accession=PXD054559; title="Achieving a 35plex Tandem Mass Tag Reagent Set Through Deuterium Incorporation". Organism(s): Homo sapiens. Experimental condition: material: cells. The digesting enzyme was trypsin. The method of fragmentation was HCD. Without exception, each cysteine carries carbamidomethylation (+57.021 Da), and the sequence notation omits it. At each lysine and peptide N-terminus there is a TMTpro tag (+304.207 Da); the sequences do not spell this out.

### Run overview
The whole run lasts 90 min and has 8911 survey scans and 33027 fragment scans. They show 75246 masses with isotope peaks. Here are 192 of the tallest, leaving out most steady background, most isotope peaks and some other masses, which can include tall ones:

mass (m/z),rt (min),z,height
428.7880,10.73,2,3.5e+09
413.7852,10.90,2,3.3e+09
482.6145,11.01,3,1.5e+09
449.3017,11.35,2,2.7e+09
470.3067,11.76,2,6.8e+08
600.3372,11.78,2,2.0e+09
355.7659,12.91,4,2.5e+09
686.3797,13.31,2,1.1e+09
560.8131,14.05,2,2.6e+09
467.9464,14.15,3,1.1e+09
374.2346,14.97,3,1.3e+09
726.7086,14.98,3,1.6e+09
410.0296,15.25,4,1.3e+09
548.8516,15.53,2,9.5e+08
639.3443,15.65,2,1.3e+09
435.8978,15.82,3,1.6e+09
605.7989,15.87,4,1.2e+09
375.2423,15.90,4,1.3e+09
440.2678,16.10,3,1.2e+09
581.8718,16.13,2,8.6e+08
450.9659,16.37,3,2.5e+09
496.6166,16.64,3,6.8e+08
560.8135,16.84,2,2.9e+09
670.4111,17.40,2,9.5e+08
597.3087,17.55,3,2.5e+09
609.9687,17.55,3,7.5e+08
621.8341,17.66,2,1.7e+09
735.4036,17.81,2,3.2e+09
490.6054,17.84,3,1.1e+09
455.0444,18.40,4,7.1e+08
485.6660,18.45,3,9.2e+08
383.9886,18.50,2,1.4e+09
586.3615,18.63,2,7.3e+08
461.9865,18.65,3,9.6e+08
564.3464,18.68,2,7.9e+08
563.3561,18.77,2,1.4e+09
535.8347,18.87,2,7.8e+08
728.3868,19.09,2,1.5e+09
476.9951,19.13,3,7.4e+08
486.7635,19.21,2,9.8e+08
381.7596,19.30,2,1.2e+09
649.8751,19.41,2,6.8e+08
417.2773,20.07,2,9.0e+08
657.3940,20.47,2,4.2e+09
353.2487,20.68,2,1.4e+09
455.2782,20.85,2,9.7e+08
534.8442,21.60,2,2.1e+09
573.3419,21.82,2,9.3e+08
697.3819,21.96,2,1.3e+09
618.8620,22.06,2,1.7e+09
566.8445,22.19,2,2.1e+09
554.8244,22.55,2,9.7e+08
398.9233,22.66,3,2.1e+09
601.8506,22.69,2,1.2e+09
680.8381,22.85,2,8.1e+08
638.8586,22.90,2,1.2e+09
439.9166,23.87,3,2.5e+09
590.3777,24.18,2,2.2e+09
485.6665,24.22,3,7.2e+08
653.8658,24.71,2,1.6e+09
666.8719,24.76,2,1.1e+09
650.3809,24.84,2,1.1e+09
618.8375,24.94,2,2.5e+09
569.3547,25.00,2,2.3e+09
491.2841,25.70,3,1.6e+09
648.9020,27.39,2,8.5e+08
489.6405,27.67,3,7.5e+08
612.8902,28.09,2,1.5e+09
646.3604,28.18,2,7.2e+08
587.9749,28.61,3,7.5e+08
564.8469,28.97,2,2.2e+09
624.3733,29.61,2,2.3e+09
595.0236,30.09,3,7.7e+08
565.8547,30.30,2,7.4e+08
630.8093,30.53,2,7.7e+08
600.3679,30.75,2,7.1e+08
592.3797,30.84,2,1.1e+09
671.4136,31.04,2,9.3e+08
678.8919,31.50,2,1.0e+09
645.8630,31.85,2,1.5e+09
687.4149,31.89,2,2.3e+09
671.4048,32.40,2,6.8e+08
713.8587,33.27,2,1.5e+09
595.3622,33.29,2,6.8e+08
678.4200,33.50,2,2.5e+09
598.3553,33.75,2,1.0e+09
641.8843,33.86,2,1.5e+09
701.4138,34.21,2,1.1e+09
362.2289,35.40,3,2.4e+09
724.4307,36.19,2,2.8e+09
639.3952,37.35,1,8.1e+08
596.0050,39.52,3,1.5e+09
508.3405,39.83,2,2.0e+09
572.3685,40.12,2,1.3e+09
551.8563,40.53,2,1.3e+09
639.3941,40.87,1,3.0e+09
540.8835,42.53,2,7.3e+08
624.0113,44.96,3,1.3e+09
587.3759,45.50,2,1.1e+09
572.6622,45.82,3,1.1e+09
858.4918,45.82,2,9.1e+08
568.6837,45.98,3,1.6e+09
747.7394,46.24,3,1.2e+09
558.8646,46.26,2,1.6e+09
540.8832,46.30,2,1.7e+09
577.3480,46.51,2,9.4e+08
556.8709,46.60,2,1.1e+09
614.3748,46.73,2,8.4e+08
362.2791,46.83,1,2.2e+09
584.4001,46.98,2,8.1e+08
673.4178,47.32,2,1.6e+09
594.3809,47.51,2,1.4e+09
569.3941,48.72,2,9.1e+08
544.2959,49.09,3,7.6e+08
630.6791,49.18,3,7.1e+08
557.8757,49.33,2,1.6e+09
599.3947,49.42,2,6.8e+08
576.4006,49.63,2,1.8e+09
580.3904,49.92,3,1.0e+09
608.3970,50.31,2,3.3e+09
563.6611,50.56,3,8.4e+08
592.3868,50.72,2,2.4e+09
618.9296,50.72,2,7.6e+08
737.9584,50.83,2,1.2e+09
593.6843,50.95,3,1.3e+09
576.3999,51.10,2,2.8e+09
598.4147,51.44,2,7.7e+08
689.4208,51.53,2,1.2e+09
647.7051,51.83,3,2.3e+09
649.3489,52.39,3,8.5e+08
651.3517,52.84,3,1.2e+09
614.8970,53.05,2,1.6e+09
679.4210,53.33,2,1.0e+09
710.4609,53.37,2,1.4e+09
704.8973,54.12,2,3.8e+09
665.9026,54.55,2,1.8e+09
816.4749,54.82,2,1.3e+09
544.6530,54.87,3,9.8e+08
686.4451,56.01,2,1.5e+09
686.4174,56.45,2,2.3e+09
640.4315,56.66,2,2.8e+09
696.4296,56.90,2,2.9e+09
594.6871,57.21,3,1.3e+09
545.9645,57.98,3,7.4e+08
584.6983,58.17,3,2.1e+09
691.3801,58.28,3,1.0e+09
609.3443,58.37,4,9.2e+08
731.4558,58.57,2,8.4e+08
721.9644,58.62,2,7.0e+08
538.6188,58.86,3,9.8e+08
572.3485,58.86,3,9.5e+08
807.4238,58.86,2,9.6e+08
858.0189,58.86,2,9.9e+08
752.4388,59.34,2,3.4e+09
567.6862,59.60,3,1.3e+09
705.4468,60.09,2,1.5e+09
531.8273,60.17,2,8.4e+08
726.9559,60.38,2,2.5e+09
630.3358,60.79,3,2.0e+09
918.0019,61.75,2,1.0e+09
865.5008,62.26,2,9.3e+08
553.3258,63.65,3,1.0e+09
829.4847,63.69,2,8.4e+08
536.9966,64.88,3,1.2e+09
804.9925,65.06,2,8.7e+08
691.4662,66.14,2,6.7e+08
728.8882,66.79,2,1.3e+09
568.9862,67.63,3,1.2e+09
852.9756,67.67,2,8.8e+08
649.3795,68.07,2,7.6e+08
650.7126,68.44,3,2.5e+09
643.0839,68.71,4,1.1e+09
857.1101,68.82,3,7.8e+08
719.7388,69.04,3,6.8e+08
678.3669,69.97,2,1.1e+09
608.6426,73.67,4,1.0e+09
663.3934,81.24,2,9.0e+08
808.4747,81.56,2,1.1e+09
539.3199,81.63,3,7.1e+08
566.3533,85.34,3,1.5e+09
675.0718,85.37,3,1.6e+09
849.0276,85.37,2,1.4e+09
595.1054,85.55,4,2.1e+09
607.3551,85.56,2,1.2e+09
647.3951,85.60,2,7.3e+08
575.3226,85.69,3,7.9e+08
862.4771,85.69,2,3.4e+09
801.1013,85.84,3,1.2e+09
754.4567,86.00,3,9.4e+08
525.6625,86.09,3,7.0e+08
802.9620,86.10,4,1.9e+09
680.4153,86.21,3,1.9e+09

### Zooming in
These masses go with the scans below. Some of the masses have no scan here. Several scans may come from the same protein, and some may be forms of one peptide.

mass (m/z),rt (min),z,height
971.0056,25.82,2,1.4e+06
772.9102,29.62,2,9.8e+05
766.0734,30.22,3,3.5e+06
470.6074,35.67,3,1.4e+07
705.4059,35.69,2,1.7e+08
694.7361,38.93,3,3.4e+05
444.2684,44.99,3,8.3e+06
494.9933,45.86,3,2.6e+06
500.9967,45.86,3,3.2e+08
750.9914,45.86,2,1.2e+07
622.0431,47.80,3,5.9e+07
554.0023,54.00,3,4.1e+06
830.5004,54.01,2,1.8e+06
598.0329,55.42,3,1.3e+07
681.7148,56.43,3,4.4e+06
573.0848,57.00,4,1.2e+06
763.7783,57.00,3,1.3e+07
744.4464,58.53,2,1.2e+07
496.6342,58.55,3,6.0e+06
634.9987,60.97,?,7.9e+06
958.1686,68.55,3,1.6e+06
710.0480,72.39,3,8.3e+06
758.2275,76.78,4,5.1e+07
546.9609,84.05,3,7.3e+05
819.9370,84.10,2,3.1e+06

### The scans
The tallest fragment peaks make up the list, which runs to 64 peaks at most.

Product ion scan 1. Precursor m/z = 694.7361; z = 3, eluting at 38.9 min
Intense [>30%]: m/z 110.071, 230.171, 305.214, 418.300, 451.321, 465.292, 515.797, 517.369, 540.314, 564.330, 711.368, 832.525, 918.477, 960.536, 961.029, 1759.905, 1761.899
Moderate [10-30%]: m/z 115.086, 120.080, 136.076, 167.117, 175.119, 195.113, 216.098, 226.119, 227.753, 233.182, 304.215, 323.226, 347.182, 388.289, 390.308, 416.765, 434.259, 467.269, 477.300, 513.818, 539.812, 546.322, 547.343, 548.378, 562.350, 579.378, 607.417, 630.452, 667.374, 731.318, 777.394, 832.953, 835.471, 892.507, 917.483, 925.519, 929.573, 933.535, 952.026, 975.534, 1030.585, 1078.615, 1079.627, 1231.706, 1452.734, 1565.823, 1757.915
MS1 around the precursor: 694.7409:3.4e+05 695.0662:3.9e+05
Peaks accounted for: nothing assigned
Leading candidate: no reliable match

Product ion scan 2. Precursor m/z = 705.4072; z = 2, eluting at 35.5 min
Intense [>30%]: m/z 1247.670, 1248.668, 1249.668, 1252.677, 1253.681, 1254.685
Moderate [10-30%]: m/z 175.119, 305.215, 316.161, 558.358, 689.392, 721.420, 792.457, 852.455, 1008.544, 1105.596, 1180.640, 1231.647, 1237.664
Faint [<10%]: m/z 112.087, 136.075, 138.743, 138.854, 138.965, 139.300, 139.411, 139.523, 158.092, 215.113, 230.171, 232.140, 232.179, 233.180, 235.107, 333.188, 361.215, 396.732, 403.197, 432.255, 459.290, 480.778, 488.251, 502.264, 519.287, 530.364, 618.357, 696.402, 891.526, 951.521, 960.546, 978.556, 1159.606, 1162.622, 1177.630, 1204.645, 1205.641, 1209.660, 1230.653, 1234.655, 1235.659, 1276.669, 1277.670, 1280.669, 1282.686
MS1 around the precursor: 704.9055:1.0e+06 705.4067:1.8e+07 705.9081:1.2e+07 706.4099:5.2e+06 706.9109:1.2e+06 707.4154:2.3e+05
Peaks accounted for:
- imm R-NH3, 112.087
- imm Y, 136.075
- y1-NH3, 158.092
- y1, 175.119
- y2-NH3, 215.113
- y2, 232.140
- whole tag, 305.215
- y3-NH3, 316.161
- y3, 333.188
- y4, 432.255
- b2, 459.290
- y5-NH3, 502.264
- y5, 519.287
- a3, 530.364
- b3, 558.358
- y6, 618.357
- y7, 689.392
- precursor-H2O^2, 696.402
- b4, 721.420
- b5, 792.457
- y8, 852.455
- b6, 891.526
- y9, 951.521
- b7-H2O, 960.546
- b7, 978.556
- y10, 1008.544
Leading candidate: PGVYAVSVTGR (almost certain, 99%)
From: Transcription elongation factor SPT4 (SUPT4H1, P63272)

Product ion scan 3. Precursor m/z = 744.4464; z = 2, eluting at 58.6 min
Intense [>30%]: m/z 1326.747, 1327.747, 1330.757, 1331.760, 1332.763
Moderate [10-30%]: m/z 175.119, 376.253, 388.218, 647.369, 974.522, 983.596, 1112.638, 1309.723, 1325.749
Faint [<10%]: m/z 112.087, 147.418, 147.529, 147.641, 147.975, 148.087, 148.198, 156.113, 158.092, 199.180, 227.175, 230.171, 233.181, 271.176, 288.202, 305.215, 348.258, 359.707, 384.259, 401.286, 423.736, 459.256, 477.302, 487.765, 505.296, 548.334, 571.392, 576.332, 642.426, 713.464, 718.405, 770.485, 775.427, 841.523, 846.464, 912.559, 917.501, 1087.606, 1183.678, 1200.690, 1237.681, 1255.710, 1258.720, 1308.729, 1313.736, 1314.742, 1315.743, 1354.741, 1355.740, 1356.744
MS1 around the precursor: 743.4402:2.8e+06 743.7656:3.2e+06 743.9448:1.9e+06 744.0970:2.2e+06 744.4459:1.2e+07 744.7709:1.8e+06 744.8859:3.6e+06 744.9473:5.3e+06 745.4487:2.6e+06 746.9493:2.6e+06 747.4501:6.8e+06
Peaks accounted for:
- imm R-NH3, 112.087
- y1-NH3, 158.092
- y1, 175.119
- y2-NH3, 271.176
- y2, 288.202
- whole tag, 305.215
- a1, 348.258
- b1, 376.253
- y3-NH3, 384.259
- y3, 401.286
- a2, 477.302
- b2, 505.296
- a3, 548.334
- y5, 571.392
- b3, 576.332
- y6, 642.426
- b4, 647.369
- y7, 713.464
- b5, 718.405
- y8, 770.485
- b6, 775.427
- y9, 841.523
- b7, 846.464
- y10, 912.559
- b8, 917.501
- b9, 974.522
- y11, 983.596
- b10, 1087.606
- y12, 1112.638
- b11, 1200.690
Leading candidate: AEAAAGAAGILLR (almost certain, 99%)
From: Homologous-pairing protein 2 homolog (PSMC3IP, Q9P2W1)

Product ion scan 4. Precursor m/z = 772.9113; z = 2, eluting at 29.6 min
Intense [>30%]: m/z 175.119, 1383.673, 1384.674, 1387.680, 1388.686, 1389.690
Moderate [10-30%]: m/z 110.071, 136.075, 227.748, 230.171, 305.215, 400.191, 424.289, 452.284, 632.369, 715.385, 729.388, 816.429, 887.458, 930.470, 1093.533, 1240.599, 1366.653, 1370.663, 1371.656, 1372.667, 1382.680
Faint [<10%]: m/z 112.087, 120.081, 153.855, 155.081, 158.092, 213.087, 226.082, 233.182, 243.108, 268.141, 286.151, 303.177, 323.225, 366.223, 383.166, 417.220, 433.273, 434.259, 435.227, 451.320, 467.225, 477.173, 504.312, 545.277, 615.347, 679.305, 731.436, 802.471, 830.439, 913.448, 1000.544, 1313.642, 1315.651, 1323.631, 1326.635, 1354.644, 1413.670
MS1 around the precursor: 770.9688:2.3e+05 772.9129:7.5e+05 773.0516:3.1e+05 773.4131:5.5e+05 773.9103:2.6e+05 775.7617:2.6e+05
Peaks accounted for:
- imm R-NH3, 112.087
- imm F, 120.081
- imm Y, 136.075
- y1-NH3, 158.092
- y1, 175.119
- y2-NH3, 286.151
- y2, 303.177
- whole tag, 305.215
- y3-NH3, 400.191
- y3, 417.220
- a1, 424.289
- b1, 452.284
- y4, 545.277
- b2, 615.347
- y6, 715.385
- b3, 729.388
- y7, 816.429
- b4, 830.439
- b5, 887.458
- y8-NH3, 913.448
- y8, 930.470
- b6, 1000.544
- y9, 1093.533
Leading candidate: FYNTGLQNQR (almost certain, 99%)
From: Prolyl endopeptidase (PREP, P48147)

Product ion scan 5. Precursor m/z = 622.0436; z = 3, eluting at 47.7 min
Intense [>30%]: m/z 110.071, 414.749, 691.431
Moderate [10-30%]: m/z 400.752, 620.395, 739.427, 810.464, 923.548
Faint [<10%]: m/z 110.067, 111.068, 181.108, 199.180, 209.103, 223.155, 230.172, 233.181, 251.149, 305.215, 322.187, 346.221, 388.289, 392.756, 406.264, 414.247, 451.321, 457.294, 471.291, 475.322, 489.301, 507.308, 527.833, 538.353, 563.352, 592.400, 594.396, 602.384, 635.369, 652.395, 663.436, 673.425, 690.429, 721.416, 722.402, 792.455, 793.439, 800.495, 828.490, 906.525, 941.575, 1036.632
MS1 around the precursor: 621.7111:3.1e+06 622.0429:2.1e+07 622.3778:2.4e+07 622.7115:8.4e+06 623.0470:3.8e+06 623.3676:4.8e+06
Peaks accounted for:
- imm H, 110.071
- int(AH-CO), 181.108
- int(AH), 209.103
- int(HI-CO), 223.155
- int(HI), 251.149
- whole tag, 305.215
- int(LAH), 322.187
- b1, 406.264
- b5^2, 414.749
- y1, 451.321
- b6^2, 471.291
- b2-H2O, 489.301
- b2, 507.308
- b7^2, 527.833
- y2, 538.353
- b8^2, 563.352
- a3, 592.400
- b3-H2O, 602.384
- b3, 620.395
- y3-NH3, 635.369
- y3, 652.395
- a4, 663.436
- b4-H2O, 673.425
- b4, 691.431
- y4-H2O, 721.416
- y4-NH3, 722.402
- y4, 739.427
- y5-H2O, 792.455
- y5-NH3, 793.439
- a5, 800.495
- y5, 810.464
- b5, 828.490
- y6-NH3, 906.525
- y6, 923.548
- b6, 941.575
- y7, 1036.632
Leading candidate: TTLAHIIASNSK (almost certain, 99%)
From: ATPase WRNIP1 (WRNIP1, Q96S55)

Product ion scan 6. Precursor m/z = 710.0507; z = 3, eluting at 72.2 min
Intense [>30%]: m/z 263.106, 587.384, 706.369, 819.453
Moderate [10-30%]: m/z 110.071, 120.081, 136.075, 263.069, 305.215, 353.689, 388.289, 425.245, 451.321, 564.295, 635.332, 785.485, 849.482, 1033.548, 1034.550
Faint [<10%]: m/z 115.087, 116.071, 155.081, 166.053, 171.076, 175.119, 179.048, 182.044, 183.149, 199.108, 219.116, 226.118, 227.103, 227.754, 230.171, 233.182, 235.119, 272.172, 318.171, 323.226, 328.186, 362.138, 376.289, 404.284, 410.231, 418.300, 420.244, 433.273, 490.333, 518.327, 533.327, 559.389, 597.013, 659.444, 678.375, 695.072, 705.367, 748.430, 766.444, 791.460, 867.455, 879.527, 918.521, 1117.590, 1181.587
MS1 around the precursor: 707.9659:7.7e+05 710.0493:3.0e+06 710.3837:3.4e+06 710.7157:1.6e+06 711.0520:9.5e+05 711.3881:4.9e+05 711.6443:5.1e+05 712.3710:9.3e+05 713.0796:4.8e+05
Peaks accounted for: nothing assigned
Leading candidate: not identified

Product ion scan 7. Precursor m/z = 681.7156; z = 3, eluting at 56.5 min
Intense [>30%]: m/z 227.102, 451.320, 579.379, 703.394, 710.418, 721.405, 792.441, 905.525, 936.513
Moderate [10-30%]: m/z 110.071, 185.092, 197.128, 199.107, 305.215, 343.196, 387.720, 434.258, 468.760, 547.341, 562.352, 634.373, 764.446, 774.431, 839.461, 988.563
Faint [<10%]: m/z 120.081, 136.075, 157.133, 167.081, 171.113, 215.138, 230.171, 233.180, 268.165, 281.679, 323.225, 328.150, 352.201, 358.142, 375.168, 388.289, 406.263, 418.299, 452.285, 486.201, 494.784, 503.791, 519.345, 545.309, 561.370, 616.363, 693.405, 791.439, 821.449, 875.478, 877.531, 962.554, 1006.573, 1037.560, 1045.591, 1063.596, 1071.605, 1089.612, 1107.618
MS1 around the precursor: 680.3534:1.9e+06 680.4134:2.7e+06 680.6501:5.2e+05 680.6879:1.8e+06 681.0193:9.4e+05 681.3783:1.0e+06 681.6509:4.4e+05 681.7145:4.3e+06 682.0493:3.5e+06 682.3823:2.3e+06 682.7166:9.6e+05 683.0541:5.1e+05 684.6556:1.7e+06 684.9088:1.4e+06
Peaks accounted for:
- int(TP-CO), 171.113
- int(LT-H2O), 197.128
- int(TP), 199.107
- int(LT), 215.138
- int(PE), 227.102
- y2-NH3^2, 281.679
- whole tag, 305.215
- int(TPE), 328.150
- int(PEM), 358.142
- a1, 406.263
- b1, 434.258
- y1, 451.320
- y5^2, 468.760
- int(PEMQ), 486.201
- a2, 519.345
- b2, 547.341
- y2-H2O, 561.370
- y2-NH3, 562.352
- y2, 579.379
- b3-H2O, 616.363
- b3, 634.373
- a4, 693.405
- b4-H2O, 703.394
- y3, 710.418
- b4, 721.405
- a5, 764.446
- b5-H2O, 774.431
- b5, 792.441
- y4-H2O, 821.449
- y4, 839.461
- a6, 877.531
- b6, 905.525
- y5, 936.513
- b7-H2O, 988.563
- b7, 1006.573
- y6, 1037.560
- b8-H2O, 1089.612
- b8, 1107.618
Leading candidate: ELSSALTTPEMQK (almost certain, 99%)
From: Homologous-pairing protein 2 homolog (PSMC3IP, Q9P2W1)

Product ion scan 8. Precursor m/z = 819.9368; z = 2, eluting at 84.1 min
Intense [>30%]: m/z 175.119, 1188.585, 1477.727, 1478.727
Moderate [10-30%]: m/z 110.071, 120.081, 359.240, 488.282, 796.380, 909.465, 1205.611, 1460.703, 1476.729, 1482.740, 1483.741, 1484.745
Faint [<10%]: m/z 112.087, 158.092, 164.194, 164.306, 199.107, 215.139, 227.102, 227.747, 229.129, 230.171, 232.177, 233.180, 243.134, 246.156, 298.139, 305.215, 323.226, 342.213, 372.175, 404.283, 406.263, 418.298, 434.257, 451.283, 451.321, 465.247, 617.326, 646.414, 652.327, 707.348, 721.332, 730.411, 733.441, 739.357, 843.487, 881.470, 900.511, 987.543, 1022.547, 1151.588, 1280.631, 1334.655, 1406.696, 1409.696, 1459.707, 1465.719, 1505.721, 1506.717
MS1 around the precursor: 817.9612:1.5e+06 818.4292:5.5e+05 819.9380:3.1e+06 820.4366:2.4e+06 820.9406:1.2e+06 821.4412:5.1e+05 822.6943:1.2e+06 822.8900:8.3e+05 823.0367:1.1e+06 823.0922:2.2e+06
Peaks accounted for:
- imm R-NH3, 112.087
- y1-NH3, 158.092
- y1, 175.119
- y2-NH3, 229.129
- y2, 246.156
- whole tag, 305.215
- y3-NH3, 342.213
- y3, 359.240
- int(LEE), 372.175
- a1, 406.263
- b1, 434.257
- y4, 488.282
- y5, 617.326
- b2, 652.327
- y6, 730.411
- b3, 739.357
- b4, 796.380
- y7, 843.487
- a5, 881.470
- y8, 900.511
- b5, 909.465
- y9, 987.543
- b6, 1022.547
- b7, 1151.588
- y10-NH3, 1188.585
- y10, 1205.611
- b8, 1280.631
Leading candidate: EW(diox)SGLLEELAR (highly likely, 90%)
From: ATP-dependent 6-phosphofructokinase, platelet type (PFKP, Q01813)

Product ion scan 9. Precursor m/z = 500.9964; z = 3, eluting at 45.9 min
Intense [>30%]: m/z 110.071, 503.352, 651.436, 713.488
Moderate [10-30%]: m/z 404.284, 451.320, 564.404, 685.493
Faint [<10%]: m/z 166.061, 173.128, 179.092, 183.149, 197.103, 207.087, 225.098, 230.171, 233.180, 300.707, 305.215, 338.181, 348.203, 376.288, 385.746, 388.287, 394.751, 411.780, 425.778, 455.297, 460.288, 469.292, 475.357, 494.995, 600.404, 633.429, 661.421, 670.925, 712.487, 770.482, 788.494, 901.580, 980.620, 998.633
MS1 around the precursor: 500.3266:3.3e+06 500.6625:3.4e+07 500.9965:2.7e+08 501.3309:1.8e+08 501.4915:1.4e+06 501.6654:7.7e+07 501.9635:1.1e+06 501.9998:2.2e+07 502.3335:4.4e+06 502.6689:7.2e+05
Peaks accounted for:
- imm H, 110.071
- int(HS-CO), 197.103
- int(HS-H2O), 207.087
- int(HS), 225.098
- whole tag, 305.215
- int(LHS), 338.181
- int(PLH), 348.203
- a1, 376.288
- y4-H2O^2, 385.746
- y4^2, 394.751
- b1, 404.284
- b5^2, 425.778
- y1, 451.320
- b6-H2O^2, 460.288
- b6^2, 469.292
- a2, 475.357
- precursor-H2O^3, 494.995
- b2, 503.352
- y2, 564.404
- b3, 600.404
- y3-H2O, 633.429
- y3, 651.436
- a4, 685.493
- b4, 713.488
- y4-H2O, 770.482
- y4, 788.494
- y5, 901.580
- y6-H2O, 980.620
- y6, 998.633
Leading candidate: VVPLHSLK (almost certain, 99%)
From: Prolyl endopeptidase (PREP, P48147)

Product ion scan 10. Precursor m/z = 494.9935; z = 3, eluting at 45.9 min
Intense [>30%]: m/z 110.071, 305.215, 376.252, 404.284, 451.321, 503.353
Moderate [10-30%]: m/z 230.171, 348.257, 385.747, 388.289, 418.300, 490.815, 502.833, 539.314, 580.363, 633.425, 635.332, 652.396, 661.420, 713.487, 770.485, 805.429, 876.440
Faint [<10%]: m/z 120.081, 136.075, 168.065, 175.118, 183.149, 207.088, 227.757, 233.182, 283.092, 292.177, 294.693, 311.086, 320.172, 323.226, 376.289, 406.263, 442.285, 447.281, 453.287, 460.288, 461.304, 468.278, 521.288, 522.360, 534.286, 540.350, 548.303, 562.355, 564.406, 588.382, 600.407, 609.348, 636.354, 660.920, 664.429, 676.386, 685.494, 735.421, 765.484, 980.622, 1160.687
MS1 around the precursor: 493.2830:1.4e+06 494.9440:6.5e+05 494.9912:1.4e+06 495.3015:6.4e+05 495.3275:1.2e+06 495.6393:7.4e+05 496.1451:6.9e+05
Against scan 9, the neutral mass is about 18.01 Da lighter. Recurring here: that scan's b1, b2, b3, b4, y1 and y2. Shifted by that mass, divided by the ion's charge: scan 9's b6^2 to 460.288, y3 to 633.425, y4 to 770.485, y4^2 to 385.747, y6 to 980.622.
Peaks accounted for:
- imm H, 110.071
- int(HS(-h2o)), 207.088
- whole tag, 305.215
- int(LHS(-h2o)), 320.172
- a1, 376.289
- y4^2, 385.747
- b1, 404.284
- y5^2, 442.285
- y1, 451.321
- b6^2, 460.288
- y6^2, 490.815
- b2, 503.353
- y7^2, 540.350
- y2, 564.406
- b3, 600.407
- y3, 633.425
- a4, 685.494
- b4, 713.487
- y4, 770.485
- y6, 980.622
Leading candidate: VVPLHS(-h2o)LK (highly likely, 90%)
From: Prolyl endopeptidase (PREP, P48147)

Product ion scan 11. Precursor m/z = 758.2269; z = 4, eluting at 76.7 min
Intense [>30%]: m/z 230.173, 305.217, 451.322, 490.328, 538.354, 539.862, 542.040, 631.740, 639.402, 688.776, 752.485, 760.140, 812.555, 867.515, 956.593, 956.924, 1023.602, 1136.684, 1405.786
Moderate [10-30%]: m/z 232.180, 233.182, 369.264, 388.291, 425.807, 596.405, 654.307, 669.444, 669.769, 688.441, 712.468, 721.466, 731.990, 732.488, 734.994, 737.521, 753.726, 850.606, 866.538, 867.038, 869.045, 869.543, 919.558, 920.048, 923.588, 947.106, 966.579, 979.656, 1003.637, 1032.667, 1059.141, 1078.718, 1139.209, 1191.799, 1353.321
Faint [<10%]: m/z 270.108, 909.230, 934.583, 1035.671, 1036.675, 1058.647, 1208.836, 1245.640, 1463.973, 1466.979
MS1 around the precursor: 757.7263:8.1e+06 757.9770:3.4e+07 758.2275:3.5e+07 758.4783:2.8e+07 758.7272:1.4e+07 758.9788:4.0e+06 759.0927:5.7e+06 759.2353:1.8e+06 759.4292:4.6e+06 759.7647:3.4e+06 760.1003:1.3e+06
Peaks accounted for:
- int(PGD), 270.108
- whole tag, 305.217
- b1^2, 369.264
- b2^2, 425.807
- y1, 451.322
- b3^2, 490.328
- y2, 538.354
- b4^2, 539.862
- b6^3, 542.040
- b5^2, 596.405
- b9^3, 631.740
- y3, 639.402
- b11^3, 688.441
- b11^3 isotope, 688.776
- b12^3, 721.466
- b1, 737.521
- y4, 752.485
- precursor-NH3^4, 753.726
- b6^2, 812.555
- b2, 850.606
- y5, 867.515
- y12^2, 919.558
- b9^2, 947.106
- y6, 966.579
- b3, 979.656
- y7, 1023.602
- b4, 1078.718
- y8, 1136.684
- b13^2, 1139.209
- b5, 1191.799
- y11, 1405.786
Leading candidate: KIEVIKPGDLGVDLTSK via the M+1 peak (highly likely, 90%)
From: Electron transfer flavoprotein subunit beta (ETFB, P38117)

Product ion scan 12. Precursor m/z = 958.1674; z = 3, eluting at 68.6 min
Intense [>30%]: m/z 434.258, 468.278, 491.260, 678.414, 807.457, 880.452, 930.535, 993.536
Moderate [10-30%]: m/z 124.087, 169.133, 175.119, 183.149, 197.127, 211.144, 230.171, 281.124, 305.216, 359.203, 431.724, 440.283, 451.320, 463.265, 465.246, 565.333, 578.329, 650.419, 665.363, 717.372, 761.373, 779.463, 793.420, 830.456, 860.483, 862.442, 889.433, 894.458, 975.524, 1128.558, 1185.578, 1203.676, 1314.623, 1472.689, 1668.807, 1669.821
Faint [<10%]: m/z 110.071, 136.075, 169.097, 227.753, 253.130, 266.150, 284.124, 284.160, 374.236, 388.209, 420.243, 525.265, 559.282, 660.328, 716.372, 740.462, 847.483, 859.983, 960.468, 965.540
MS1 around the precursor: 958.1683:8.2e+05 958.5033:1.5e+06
Peaks accounted for:
- y1, 175.119
- int(PVS-H2O), 266.150
- int(EGP), 284.124
- int(PVS), 284.160
- whole tag, 305.216
- y3, 359.203
- b1, 465.246
- y5, 559.282
- int(PLPVSA), 565.333
- b2, 578.329
- y6, 660.328
- b3, 665.363
- y7, 761.373
- b4, 793.420
- b5-H2O, 862.442
- b5, 880.452
- y8, 889.433
- y9, 960.468
- a6, 965.540
- b6-H2O, 975.524
- b6, 993.536
- y11, 1128.558
- y12, 1185.578
- b8, 1203.676
- y13, 1314.623
- y15, 1472.689
- y17, 1668.807
- y17 isotope, 1669.821
Leading candidate: CLSQSLPLPVSAEGPAAQTTAEPSR via the M+1 peak (almost certain, 99%)
From: PAS domain-containing serine/threonine-protein kinase (PASK, Q96RG2)

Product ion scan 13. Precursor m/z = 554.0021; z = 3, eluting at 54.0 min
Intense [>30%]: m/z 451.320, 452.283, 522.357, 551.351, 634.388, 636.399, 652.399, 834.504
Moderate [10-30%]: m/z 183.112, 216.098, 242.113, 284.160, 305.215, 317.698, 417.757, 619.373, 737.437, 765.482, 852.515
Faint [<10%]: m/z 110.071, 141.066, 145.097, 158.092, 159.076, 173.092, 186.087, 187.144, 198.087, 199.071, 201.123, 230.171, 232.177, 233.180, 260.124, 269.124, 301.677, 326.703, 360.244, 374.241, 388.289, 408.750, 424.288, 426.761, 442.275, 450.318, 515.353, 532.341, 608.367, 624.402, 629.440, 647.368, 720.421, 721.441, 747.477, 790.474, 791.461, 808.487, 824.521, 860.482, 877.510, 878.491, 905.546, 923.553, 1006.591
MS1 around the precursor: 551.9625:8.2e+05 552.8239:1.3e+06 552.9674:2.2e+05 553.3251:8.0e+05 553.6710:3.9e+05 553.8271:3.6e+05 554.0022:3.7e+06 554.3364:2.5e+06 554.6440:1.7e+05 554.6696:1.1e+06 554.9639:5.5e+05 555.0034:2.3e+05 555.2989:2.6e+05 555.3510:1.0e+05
Peaks accounted for:
- int(SA-H2O), 141.066
- int(AT-CO), 145.097
- int(NA-CO), 158.092
- int(SA), 159.076
- int(AT), 173.092
- int(VT-H2O), 183.112
- int(NA), 186.087
- int(TN-H2O), 198.087
- int(VT), 201.123
- int(TN), 216.098
- int(SAT-H2O), 242.113
- int(SAT), 260.124
- whole tag, 305.215
- a1, 424.288
- y1, 451.320
- b1, 452.283
- y2, 522.357
- b2, 551.351
- y3-NH3, 619.373
- a3, 624.402
- b3-H2O, 634.388
- y3, 636.399
- b3, 652.399
- y4-NH3, 720.421
- b4-H2O, 747.477
- b4, 765.482
- y5-H2O, 790.474
- y5-NH3, 791.461
- y5, 808.487
- a5, 824.521
- b5-H2O, 834.504
- b5, 852.515
- y6-H2O, 877.510
- y6-NH3, 878.491
- b6-H2O, 905.546
- b6, 923.553
- b7-H2O, 1006.591
Leading candidate: FVTLSATNAK (almost certain, 99%)
From: ATPase WRNIP1 (WRNIP1, Q96S55)

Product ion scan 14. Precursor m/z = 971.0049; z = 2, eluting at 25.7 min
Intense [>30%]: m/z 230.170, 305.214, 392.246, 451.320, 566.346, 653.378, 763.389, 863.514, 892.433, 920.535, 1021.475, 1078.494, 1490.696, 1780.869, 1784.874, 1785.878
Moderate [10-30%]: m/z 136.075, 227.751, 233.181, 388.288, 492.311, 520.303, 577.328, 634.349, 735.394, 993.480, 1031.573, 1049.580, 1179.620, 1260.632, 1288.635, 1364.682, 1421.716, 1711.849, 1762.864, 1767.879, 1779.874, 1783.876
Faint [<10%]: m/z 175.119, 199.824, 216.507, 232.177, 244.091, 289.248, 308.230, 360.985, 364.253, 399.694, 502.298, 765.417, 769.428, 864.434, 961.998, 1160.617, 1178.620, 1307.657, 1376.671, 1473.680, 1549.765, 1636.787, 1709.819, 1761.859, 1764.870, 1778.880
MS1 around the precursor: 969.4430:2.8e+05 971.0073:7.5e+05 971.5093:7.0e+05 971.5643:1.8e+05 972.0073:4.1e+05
Peaks accounted for:
- int(GGE), 244.091
- whole tag, 305.214
- a1, 364.253
- b1, 392.246
- y1, 451.320
- a2, 492.311
- b2-H2O, 502.298
- b2, 520.303
- y2, 566.346
- b3, 577.328
- b4, 634.349
- y3, 653.378
- a5, 735.394
- b5, 763.389
- y5, 863.514
- a6, 864.434
- b6, 892.433
- y6, 920.535
- precursor-H2O^2, 961.998
- a7, 993.480
- b7, 1021.475
- y7-H2O, 1031.573
- y7, 1049.580
- b8, 1078.494
- y8-H2O, 1160.617
- y8, 1178.620
- y8 isotope, 1179.620
- a10, 1260.632
- b10, 1288.635
- y9, 1307.657
- y10, 1364.682
- y11, 1421.716
- b12, 1490.696
- y12, 1549.765
Leading candidate: SQGGEEEGPLSDK (almost certain, 99%)
From: Repressor of RNA polymerase III transcription MAF1 homolog (MAF1, Q9H063)

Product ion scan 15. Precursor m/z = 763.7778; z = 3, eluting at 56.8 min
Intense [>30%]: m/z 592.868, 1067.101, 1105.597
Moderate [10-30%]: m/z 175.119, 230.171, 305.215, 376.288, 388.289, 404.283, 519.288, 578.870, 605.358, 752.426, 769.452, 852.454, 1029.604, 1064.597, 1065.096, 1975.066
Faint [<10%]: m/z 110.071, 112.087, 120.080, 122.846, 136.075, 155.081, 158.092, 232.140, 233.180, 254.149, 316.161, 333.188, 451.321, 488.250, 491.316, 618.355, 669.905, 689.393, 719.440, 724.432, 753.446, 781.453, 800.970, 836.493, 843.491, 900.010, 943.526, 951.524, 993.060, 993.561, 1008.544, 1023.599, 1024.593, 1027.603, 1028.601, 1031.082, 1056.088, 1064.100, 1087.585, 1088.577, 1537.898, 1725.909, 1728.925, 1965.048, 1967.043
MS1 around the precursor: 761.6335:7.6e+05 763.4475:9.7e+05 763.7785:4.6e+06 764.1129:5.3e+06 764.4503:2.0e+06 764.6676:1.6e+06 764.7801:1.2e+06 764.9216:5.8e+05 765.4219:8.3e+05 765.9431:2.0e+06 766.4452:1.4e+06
Against scan 2, this peptide measures about 879.51 Da heavier. Recurring here: scan 2's y2, y3, y5, y6, y7, y8, y9 and y10.
Peaks accounted for:
- imm R-NH3, 112.087
- imm F, 120.080
- imm Y, 136.075
- int(PG), 155.081
- y1-NH3, 158.092
- y1, 175.119
- y2, 232.140
- int(PGV), 254.149
- whole tag, 305.215
- y3-NH3, 316.161
- y3, 333.188
- a1, 376.288
- b1, 404.283
- int(PGVYA), 488.250
- b2, 491.316
- y5, 519.288
- b5^2, 592.868
- b3, 605.358
- y6, 618.355
- b7^2, 669.905
- y7, 689.393
- b8^2, 719.440
- a4, 724.432
- b4, 752.426
- y12^2, 769.452
- int(SNFK), 781.453
- b9^2, 800.970
- b10^2, 836.493
- y8, 852.454
- y14^2, 900.010
- y15^2, 943.526
- y9, 951.524
- y10, 1008.544
- b14^2, 1029.604
- y11-H2O, 1087.585
- y11-NH3, 1088.577
- y11, 1105.597
- y12, 1537.898
Leading candidate: VSNFKPGVYAVSVTGR (almost certain, 99%)
From: Transcription elongation factor SPT4 (SUPT4H1, P63272)

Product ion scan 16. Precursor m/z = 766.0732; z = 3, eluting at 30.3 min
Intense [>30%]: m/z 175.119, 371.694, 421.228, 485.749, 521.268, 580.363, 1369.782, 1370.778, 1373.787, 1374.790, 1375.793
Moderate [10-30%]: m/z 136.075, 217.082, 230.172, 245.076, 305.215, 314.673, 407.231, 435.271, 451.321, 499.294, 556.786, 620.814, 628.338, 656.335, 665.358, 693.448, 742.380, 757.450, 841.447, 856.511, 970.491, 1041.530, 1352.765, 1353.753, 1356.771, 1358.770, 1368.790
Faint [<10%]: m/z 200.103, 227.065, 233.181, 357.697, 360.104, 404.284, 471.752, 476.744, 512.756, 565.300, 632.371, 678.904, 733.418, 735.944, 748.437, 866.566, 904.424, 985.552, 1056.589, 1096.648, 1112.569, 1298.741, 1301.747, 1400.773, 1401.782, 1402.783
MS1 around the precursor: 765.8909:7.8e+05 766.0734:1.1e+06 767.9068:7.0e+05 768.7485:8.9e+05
Peaks accounted for:
- imm Y, 136.075
- whole tag, 305.215
- b3^2, 314.673
- b4^2, 371.694
- b5^2, 421.228
- y1, 451.321
- b6-H2O^2, 476.744
- b6^2, 485.749
- b2, 499.294
- b7-NH3^2, 512.756
- b7^2, 521.268
- b8^2, 556.786
- y2, 580.363
- b9^2, 620.814
- b3, 628.338
- b10^2, 656.335
- y3, 693.448
- b4, 742.380
- b5, 841.447
- y4, 856.511
- b6, 970.491
- y5, 985.552
- b7, 1041.530
- y6, 1056.589
- b8, 1112.569
Leading candidate: GHENVEAAQAEYIEK (almost certain, 99%)
From: Propionyl-CoA carboxylase beta chain, mitochondrial (PCCB, P05166)

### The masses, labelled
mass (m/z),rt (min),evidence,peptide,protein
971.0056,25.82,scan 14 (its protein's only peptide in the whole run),SQGGEEEGPLSDK,MAF1 (rests on one peptide)
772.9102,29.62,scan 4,FYNTGLQNQR,PREP
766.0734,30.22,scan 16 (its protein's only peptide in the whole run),GHENVEAAQAEYIEK,PCCB (rests on one peptide)
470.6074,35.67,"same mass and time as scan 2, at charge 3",PGVYAVSVTGR,SUPT4H1
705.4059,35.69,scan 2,PGVYAVSVTGR,SUPT4H1
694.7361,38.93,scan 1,unassigned,-
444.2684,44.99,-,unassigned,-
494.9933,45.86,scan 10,VVPLHS(-h2o)LK,PREP
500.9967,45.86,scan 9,VVPLHSLK,PREP
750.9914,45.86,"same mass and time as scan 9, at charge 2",VVPLHSLK,PREP
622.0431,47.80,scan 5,TTLAHIIASNSK,WRNIP1
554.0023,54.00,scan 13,FVTLSATNAK,WRNIP1
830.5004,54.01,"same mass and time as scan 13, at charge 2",FVTLSATNAK,WRNIP1
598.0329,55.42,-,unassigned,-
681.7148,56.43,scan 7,ELSSALTTPEMQK,PSMC3IP
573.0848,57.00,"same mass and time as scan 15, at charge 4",VSNFKPGVYAVSVTGR,SUPT4H1
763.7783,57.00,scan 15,VSNFKPGVYAVSVTGR,SUPT4H1
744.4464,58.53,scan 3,AEAAAGAAGILLR,PSMC3IP
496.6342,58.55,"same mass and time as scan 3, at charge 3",AEAAAGAAGILLR,PSMC3IP
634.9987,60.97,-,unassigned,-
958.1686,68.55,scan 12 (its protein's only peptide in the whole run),CLSQSLPLPVSAEGPAAQTTAEPSR via the M+1 peak,PASK (rests on one peptide)
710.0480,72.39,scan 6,unassigned,-
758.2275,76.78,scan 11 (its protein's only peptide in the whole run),KIEVIKPGDLGVDLTSK via the M+1 peak,ETFB (rests on one peptide)
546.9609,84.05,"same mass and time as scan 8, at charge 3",EW(diox)SGLLEELAR,PFKP
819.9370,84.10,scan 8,EW(diox)SGLLEELAR,PFKP

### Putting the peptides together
- Scans 2 and 15: 2 peptides of Transcription elongation factor SPT4 (SUPT4H1, P63272). These scans cover residues 77-92 of its 117 residues.
- Scans 3 and 7: 2 peptides of Homologous-pairing protein 2 homolog (PSMC3IP, Q9P2W1). These scans cover residues 6-18 and 116-128 of its 217 residues.
- Scans 4, 9 and 10: 2 peptides of Prolyl endopeptidase (PREP, P48147). These scans cover residues 89-98 and 644-651 of its 710 residues.
- Scans 5 and 13: 2 peptides of ATPase WRNIP1 (WRNIP1, Q96S55). These scans cover residues 275-286 and 292-301 of its 665 residues.